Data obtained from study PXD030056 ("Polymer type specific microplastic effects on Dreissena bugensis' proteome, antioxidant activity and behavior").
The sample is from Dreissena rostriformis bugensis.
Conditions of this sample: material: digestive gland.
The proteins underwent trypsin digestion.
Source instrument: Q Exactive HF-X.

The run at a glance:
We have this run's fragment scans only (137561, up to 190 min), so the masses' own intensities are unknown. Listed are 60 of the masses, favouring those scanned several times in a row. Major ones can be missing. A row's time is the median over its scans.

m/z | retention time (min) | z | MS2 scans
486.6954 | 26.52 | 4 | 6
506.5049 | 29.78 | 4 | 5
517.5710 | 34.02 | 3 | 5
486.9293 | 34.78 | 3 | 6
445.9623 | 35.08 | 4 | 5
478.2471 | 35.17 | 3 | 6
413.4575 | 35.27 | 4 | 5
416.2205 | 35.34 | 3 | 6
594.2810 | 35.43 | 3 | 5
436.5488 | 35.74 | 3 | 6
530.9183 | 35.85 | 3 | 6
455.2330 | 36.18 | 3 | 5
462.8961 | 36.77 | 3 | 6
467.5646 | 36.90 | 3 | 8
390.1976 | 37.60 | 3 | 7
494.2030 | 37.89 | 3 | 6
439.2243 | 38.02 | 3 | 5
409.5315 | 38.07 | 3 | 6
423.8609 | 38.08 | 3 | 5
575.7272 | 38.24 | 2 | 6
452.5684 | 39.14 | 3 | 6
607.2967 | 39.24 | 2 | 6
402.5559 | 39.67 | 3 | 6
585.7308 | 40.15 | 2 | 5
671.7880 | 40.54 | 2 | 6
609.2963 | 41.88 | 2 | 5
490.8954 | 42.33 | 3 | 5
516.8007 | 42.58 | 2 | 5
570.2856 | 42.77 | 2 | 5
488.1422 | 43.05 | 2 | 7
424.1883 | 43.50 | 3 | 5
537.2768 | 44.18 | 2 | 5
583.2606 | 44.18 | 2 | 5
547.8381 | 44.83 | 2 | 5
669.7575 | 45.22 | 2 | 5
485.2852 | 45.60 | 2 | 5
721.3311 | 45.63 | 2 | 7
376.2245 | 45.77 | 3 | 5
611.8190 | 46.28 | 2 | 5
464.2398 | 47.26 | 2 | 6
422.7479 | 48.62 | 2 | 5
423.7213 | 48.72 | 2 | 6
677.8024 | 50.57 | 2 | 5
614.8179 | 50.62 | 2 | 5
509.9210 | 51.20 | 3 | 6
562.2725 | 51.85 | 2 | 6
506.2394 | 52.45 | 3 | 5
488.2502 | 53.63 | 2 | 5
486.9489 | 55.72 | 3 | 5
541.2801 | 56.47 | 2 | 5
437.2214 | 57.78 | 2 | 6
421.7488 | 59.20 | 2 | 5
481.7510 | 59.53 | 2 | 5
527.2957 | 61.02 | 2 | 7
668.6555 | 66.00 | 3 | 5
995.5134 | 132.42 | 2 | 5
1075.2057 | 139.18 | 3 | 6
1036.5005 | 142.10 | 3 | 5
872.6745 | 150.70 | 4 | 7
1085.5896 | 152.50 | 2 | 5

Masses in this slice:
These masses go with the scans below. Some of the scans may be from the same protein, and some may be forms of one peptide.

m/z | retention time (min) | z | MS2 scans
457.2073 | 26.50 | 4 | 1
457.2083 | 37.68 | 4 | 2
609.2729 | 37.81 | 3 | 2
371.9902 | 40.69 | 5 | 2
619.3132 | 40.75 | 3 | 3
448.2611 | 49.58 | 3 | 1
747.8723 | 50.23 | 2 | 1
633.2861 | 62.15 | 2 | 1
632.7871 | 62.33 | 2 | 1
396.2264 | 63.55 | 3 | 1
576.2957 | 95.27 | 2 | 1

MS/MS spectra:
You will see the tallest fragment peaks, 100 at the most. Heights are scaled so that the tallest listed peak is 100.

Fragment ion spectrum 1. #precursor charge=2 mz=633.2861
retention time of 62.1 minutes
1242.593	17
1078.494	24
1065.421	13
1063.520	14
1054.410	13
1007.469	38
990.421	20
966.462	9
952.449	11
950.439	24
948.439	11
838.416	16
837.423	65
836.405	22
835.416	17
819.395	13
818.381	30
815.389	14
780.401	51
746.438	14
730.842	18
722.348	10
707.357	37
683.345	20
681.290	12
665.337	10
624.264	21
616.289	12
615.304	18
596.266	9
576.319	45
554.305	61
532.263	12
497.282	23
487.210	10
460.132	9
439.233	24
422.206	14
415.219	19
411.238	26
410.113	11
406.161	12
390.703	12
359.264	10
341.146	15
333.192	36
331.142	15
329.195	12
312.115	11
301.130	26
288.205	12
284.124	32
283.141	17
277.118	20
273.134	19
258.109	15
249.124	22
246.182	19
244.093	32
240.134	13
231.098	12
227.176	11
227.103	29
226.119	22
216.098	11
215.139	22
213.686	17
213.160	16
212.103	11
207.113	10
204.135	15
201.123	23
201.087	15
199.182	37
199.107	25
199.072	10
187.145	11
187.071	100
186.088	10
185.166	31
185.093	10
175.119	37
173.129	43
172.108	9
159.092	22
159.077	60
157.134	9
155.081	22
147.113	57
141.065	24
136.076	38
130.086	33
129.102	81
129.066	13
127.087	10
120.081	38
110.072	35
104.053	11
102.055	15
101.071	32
Marked peaks:
imm. Q	101.071
imm. E	102.055
imm. M	104.053
y1-H2O	129.102
y1-NH3	130.086
y1	147.113
a2	159.077
b2	187.071
internal AGD	244.093
y2	246.182
b3	258.109
internal GC[Carbamidomethyl]L	331.142
y3	359.264
y5	576.319
y6	707.357
y7-NH3	818.381
y7	835.416
y8	950.439
y9	1007.469
y10	1078.494
Suggested sequence: GEAGDQMGC[Carbamidomethyl]LVK isolated at M+1
Match confidence: firm
Protein: Elongation factor Tu (DPMN_118685, A0A9D4GGW5, Dreissena polymorpha)

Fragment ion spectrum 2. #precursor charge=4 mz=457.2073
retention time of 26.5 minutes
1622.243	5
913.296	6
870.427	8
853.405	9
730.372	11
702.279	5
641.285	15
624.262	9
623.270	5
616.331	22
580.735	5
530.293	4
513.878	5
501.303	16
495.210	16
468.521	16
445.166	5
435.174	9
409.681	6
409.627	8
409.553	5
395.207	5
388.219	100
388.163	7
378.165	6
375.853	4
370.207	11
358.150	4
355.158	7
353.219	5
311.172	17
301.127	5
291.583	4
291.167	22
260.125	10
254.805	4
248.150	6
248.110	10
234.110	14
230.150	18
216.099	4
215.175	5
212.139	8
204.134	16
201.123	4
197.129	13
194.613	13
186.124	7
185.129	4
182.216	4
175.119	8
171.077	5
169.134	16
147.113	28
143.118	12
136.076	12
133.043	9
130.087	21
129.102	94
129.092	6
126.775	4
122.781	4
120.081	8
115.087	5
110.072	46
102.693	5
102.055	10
Marked peaks:
imm. H	110.072
y1-H2O	129.102
y1-NH3	130.087
imm. C(cam)	133.043
imm. Y	136.076
y1	147.113
b4²⁺	248.110
b2	301.127
b6²⁺	355.158
b3	358.150
b7²⁺	435.174
b12³⁺	468.521
b4	495.210
b10²⁺	580.735
b12²⁺	702.279
Suggested sequence: HYGHVDC[Carbamidomethyl]PGHQDYIK
Match confidence: firm
Protein: Elongation factor Tu (DPMN_118685, A0A9D4GGW5, Dreissena polymorpha)

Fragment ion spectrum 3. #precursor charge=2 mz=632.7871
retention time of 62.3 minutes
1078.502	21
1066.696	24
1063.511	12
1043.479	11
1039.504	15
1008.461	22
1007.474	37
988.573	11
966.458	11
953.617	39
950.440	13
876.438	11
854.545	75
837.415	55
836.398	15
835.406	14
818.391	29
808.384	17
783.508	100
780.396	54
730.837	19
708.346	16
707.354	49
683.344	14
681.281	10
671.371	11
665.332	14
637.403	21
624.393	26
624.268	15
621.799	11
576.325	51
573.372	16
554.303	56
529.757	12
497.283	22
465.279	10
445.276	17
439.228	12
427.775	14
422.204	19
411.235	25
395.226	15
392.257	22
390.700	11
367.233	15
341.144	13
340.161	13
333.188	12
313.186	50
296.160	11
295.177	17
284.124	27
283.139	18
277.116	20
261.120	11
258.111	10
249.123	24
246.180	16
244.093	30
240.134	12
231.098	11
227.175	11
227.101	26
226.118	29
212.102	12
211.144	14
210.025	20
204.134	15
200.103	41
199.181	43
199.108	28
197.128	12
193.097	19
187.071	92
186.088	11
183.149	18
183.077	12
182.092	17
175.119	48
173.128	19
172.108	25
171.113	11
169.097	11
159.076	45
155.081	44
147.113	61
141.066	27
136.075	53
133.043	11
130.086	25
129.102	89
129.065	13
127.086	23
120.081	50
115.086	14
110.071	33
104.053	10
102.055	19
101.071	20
Marked peaks:
imm. Q	101.071
imm. E	102.055
imm. M	104.053
y1-H2O	129.102
y1-NH3	130.086
imm. C(cam)	133.043
y1	147.113
a2	159.076
b2	187.071
y2	246.180
b3	258.111
y5	576.325
prec-NH3²⁺	624.268
y6	707.354
y7-NH3	818.391
y7	835.406
y8	950.440
y9	1007.474
y10	1078.502
Suggested sequence: GEAGDQMGC[Carbamidomethyl]LVK
Match confidence: firm
Protein: Elongation factor Tu (DPMN_118685, A0A9D4GGW5, Dreissena polymorpha)

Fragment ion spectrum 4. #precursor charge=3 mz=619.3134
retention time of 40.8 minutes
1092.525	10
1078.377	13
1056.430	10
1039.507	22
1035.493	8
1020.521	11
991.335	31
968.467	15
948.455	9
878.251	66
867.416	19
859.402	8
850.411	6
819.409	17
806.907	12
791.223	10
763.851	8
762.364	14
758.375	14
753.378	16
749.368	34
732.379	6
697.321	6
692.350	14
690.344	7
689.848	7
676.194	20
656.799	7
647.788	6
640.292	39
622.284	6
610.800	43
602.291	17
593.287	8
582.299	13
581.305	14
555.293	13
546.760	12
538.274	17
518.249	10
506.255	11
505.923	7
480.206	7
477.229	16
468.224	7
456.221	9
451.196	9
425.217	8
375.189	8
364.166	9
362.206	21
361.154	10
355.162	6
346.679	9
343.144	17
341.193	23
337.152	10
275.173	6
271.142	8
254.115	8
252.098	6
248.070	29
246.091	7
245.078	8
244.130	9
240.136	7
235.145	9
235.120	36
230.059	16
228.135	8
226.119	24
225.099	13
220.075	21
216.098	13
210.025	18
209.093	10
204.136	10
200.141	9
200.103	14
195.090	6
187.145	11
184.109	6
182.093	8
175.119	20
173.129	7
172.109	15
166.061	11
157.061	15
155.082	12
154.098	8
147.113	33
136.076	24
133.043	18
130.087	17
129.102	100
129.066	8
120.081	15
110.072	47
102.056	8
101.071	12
Marked peaks:
imm. H	110.072
y1-H2O	129.102
y1-NH3	130.087
y1	147.113
y2	204.136
b2-H2O	226.119
b2	244.130
y3	341.193
y6²⁺	346.679
y7²⁺	375.189
y4	456.221
y14³⁺	505.923
y14³⁺+i	506.255
y15³⁺	538.274
y5	555.293
y13²⁺	689.848
y13²⁺+i	690.344
y6	692.350
y7	749.368
b14²⁺	758.375
y15²⁺	806.907
y10	1020.521
Suggested sequence: DKPHMNIGTIGHVDHGK
Match confidence: firm
Protein: Elongation factor Tu (DPMN_118685, A0A9D4GGW5, Dreissena polymorpha)

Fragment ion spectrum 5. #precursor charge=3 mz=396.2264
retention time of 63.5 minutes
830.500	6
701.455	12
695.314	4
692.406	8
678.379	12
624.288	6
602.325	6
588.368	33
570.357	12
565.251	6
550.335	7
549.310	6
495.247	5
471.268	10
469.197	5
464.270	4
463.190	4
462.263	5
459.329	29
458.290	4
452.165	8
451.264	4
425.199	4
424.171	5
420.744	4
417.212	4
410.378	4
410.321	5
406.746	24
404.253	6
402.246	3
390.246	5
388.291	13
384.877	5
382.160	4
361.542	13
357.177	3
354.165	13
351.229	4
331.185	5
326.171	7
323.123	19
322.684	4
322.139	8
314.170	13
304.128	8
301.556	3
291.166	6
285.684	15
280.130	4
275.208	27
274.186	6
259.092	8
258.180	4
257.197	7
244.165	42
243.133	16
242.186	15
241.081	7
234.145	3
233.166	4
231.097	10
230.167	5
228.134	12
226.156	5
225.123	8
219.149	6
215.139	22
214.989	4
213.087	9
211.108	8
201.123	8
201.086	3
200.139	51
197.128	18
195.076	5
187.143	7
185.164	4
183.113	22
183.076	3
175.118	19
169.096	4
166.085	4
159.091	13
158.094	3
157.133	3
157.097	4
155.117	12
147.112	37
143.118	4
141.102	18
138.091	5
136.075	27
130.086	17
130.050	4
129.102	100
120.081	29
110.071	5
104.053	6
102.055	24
Marked peaks: -
Suggested sequence: not identified

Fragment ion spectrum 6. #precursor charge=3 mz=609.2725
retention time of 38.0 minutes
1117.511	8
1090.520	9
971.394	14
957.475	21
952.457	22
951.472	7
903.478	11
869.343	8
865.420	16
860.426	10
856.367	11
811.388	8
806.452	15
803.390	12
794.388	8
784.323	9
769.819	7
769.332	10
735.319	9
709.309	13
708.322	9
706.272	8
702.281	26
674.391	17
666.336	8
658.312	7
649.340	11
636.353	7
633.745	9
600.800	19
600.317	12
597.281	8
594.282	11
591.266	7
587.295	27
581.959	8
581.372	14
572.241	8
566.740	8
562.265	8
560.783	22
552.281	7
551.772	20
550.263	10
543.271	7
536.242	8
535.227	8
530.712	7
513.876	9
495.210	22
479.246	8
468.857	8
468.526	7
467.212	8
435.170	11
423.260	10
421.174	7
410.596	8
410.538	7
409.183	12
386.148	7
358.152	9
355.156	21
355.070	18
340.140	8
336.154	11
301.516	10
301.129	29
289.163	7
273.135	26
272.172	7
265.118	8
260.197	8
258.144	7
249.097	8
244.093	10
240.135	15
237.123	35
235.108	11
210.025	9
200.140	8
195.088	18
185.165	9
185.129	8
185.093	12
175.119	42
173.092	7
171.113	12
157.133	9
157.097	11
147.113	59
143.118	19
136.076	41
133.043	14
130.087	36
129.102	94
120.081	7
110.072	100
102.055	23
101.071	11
Same neutral mass as scan 2, in a different charge state, but 11 min later. The peaks in common include scan 2's b2, b3, b4, b6²⁺, b7²⁺, b12²⁺ and y1.
Marked peaks:
imm. Q	101.071
imm. H	110.072
y1-H2O	129.102
y1-NH3	130.087
imm. C(cam)	133.043
imm. Y	136.076
y1	147.113
y2	260.197
a2	273.135
b2	301.129
b3-H2O	340.140
b6²⁺	355.156
b3	358.152
internal GHVD	409.183
y3	423.260
b7²⁺	435.170
a4	467.212
y8²⁺	479.246
b4	495.210
internal PGHQD	535.227
b5	594.282
y5	666.336
b12²⁺	702.281
b6	709.309
y7	860.426
b7	869.343
y8	957.475
y9	1117.511
Suggested sequence: HYGHVDC[Carbamidomethyl]PGHQDYIK
Match confidence: firm
Protein: Elongation factor Tu (DPMN_118685, A0A9D4GGW5, Dreissena polymorpha)

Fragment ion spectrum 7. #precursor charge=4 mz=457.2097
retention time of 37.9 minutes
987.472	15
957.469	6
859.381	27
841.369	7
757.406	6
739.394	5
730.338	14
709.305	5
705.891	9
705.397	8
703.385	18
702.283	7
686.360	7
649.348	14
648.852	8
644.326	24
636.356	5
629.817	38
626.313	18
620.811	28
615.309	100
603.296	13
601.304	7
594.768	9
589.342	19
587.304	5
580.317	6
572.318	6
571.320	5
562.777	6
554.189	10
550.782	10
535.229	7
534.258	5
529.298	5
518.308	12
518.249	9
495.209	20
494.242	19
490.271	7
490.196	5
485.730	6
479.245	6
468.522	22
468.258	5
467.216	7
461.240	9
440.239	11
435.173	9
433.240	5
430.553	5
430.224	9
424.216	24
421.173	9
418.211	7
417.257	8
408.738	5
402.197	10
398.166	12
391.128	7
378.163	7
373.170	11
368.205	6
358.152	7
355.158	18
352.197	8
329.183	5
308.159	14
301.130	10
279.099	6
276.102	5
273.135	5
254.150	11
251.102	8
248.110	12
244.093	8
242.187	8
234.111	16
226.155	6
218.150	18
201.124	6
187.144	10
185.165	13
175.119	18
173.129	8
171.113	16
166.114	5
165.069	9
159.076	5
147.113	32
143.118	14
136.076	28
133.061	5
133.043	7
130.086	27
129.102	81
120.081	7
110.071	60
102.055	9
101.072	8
Same precursor as scan 2, but 11 min later. The peaks in common include that scan's b3, b4, b4²⁺, b6²⁺, b7²⁺, b12²⁺, b12³⁺ and y1.
Marked peaks:
imm. Q	101.072
imm. H	110.071
y1-H2O	129.102
y1-NH3	130.086
imm. C(cam)	133.043
imm. Y	136.076
y1	147.113
y2-H2O	242.187
b4²⁺	248.110
a2	273.135
b2	301.130
b6²⁺	355.158
b3	358.152
y9³⁺	373.170
b7²⁺	435.173
a4	467.216
b12³⁺	468.522
y8²⁺	479.245
b4	495.209
internal PGHQD	535.229
b12²⁺	702.283
b6	709.305
y8	957.469
Suggested sequence: HYGHVDC[Carbamidomethyl]PGHQDYIK
Match confidence: good
Protein: Elongation factor Tu (DPMN_118685, A0A9D4GGW5, Dreissena polymorpha)

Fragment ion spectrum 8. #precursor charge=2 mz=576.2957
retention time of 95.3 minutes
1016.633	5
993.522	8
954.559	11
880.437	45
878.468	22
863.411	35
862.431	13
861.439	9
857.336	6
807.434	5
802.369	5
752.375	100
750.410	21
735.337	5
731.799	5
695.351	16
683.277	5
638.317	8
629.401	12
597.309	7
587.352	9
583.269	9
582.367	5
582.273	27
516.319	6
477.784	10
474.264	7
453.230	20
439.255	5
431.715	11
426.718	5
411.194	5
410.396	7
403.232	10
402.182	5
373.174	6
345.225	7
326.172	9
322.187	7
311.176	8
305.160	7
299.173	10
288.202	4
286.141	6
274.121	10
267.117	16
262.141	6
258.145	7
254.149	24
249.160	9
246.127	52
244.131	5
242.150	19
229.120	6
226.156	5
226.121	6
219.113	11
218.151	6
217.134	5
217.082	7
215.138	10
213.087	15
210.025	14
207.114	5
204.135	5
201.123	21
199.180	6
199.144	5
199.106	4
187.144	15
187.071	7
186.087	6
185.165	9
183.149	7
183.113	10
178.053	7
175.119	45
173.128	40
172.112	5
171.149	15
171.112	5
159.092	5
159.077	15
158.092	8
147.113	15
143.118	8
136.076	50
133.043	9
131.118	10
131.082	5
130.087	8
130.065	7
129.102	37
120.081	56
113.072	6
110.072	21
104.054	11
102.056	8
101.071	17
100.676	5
Marked peaks:
imm. Q	101.071
imm. E	102.056
imm. M	104.054
imm. F	120.081
a2	131.082
y1-NH3	158.092
b2	159.077
y1	175.119
b3-H2O	254.149
internal IQG	299.173
y2-NH3	305.160
y2	322.187
y7-H2O²⁺	431.715
y3	453.230
y4	582.273
y5	695.351
y6	752.375
y7-H2O	862.431
y7-NH3	863.411
y7	880.437
y8	993.522
Suggested sequence: GTIQGIEMFR
Match confidence: firm
Protein: Elongation factor Tu (DPMN_118685, A0A9D4GGW5, Dreissena polymorpha)

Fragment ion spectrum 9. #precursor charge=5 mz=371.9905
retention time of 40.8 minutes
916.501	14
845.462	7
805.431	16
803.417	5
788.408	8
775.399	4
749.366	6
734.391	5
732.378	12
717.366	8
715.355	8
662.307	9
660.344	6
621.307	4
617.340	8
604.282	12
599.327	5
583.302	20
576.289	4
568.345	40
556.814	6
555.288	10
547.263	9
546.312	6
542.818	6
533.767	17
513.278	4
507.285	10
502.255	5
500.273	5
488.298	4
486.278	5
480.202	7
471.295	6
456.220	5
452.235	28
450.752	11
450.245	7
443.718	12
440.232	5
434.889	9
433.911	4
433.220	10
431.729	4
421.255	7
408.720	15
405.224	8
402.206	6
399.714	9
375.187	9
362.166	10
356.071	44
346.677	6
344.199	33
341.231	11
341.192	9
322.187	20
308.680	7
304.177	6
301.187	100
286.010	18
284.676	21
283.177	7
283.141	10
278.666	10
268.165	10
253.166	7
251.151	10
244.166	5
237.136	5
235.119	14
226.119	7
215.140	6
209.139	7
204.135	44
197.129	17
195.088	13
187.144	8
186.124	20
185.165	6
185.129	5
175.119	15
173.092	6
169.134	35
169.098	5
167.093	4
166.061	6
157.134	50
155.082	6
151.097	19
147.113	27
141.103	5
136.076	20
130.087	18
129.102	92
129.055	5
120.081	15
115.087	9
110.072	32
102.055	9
The same neutral mass as scan 4, in a different charge state and at about the same time. The peaks in common include that scan's y1, y2, y3, y4, y5, y6²⁺, y7 and y7²⁺.
Marked peaks:
imm. H	110.072
y1-H2O	129.102
y1-NH3	130.087
y1	147.113
y2-H2O	186.124
y2	204.135
b2-H2O	226.119
y3	341.192
y6²⁺	346.677
b6²⁺	362.166
y7²⁺	375.187
y8²⁺	431.729
y4	456.220
y10-NH3²⁺	502.255
y5	555.288
y7	749.366
Suggested sequence: DKPHMNIGTIGHVDHGK
Match confidence: good
Protein: Elongation factor Tu (DPMN_118685, A0A9D4GGW5, Dreissena polymorpha)

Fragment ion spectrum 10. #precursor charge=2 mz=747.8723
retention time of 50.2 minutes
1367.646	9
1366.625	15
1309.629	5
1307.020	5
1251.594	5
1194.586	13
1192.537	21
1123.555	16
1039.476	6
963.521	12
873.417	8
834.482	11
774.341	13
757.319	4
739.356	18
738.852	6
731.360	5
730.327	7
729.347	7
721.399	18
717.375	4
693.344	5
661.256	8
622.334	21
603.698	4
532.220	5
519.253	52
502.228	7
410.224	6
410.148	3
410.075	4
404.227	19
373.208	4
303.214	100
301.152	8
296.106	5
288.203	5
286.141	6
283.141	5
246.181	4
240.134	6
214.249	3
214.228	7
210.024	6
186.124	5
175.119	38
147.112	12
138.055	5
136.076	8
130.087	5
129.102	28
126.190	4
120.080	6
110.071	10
Marked peaks:
imm. F	120.080
y1	175.119
b2	186.124
b3-H2O	283.141
b3	301.152
y2	303.214
b5	532.220
y5	622.334
b6	661.256
y6	721.399
prec-NH3²⁺	739.356
b7-NH3	757.319
b7	774.341
y7	834.482
b8	873.417
y8	963.521
y9	1123.555
b11	1192.537
y10	1194.586
y11	1309.629
y12	1366.625
Suggested sequence: KGDAC[Carbamidomethyl]EIVGFDKR
Match confidence: firm
Protein: Elongation factor Tu (DPMN_118685, A0A9D4GGW5, Dreissena polymorpha)

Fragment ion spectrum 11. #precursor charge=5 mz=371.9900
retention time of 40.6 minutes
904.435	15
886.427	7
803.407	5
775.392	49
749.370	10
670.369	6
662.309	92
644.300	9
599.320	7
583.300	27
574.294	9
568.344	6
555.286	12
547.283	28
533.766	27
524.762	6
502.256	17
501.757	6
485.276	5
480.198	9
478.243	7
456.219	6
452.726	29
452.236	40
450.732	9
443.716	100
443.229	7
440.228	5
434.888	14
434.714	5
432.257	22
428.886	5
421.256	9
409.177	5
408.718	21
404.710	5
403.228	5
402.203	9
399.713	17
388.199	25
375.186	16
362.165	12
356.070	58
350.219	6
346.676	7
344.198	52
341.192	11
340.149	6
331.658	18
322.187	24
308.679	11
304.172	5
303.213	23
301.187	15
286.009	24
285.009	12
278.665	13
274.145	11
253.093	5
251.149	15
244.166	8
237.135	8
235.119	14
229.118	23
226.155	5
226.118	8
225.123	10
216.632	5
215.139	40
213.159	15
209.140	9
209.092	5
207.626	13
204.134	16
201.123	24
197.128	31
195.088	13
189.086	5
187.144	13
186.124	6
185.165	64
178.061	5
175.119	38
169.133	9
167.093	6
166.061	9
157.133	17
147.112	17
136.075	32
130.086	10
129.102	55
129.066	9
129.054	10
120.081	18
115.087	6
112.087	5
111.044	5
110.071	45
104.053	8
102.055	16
Same precursor as scan 9 and at about the same time. The peaks in common include that scan's y1, y2, y3, y4, y5, y6²⁺, y7 and y7²⁺.
Marked peaks:
imm. M	104.053
imm. H	110.071
y1-H2O	129.102
y1-NH3	130.086
y1	147.112
y2-H2O	186.124
y2	204.134
b2-H2O	226.118
y3	341.192
y6²⁺	346.676
b6²⁺	362.165
y7²⁺	375.186
y4	456.219
b4	478.243
y10-H2O²⁺	501.757
y5	555.286
y7	749.370
Suggested sequence: DKPHMNIGTIGHVDHGK
Match confidence: good
Protein: Elongation factor Tu (DPMN_118685, A0A9D4GGW5, Dreissena polymorpha)
Probably mixed in: LVEIDDEKR, charge 3, m/z 372.87; its peaks: y1 175.119, b2 213.159, y2 303.213, y3 432.257, y4 547.283, y5 662.309, y6 775.392, y7 904.435

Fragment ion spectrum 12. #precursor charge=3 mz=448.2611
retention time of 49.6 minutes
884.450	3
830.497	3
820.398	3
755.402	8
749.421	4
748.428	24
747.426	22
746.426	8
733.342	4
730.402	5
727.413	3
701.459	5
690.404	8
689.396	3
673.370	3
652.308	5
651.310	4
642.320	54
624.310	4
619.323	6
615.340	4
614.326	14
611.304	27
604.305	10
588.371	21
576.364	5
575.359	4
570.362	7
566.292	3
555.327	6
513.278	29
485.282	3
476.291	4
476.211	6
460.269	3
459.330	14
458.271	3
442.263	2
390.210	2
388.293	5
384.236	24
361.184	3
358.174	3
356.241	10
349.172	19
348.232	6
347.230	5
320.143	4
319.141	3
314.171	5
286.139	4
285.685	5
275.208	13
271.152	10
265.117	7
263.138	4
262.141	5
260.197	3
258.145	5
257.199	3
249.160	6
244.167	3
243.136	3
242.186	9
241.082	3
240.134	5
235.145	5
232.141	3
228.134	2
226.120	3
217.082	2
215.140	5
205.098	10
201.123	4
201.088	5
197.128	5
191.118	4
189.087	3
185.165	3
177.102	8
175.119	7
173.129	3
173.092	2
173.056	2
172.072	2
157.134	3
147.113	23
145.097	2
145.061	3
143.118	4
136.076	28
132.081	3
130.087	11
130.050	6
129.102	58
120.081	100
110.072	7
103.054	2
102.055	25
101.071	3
Marked peaks: -
Suggested sequence: unassigned

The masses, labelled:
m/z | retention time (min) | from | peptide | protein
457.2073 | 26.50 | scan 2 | HYGHVDC[Carbamidomethyl]PGHQDYIK | Elongation factor Tu (A0A9D4GGW5)
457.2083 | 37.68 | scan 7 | HYGHVDC[Carbamidomethyl]PGHQDYIK | Elongation factor Tu (A0A9D4GGW5)
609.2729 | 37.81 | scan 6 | HYGHVDC[Carbamidomethyl]PGHQDYIK | Elongation factor Tu (A0A9D4GGW5)
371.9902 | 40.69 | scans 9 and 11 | DKPHMNIGTIGHVDHGK | Elongation factor Tu (A0A9D4GGW5)
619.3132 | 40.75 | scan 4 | DKPHMNIGTIGHVDHGK | Elongation factor Tu (A0A9D4GGW5)
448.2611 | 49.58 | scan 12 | unknown | -
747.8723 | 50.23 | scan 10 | KGDAC[Carbamidomethyl]EIVGFDKR | Elongation factor Tu (A0A9D4GGW5)
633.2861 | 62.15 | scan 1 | GEAGDQMGC[Carbamidomethyl]LVK isolated at M+1 | Elongation factor Tu (A0A9D4GGW5)
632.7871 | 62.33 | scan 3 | GEAGDQMGC[Carbamidomethyl]LVK | Elongation factor Tu (A0A9D4GGW5)
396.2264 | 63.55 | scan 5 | unknown | -
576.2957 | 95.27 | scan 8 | GTIQGIEMFR | Elongation factor Tu (A0A9D4GGW5)

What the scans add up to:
- Scans 1, 2, 3, 4, 6, 7, 8, 9, 10 and 11: 5 peptides of Elongation factor Tu (DPMN_118685, A0A9D4GGW5, Dreissena polymorpha). These scans cover residues 54-70, 121-135, 285-297, 300-309 and 315-326 of its 465 residues.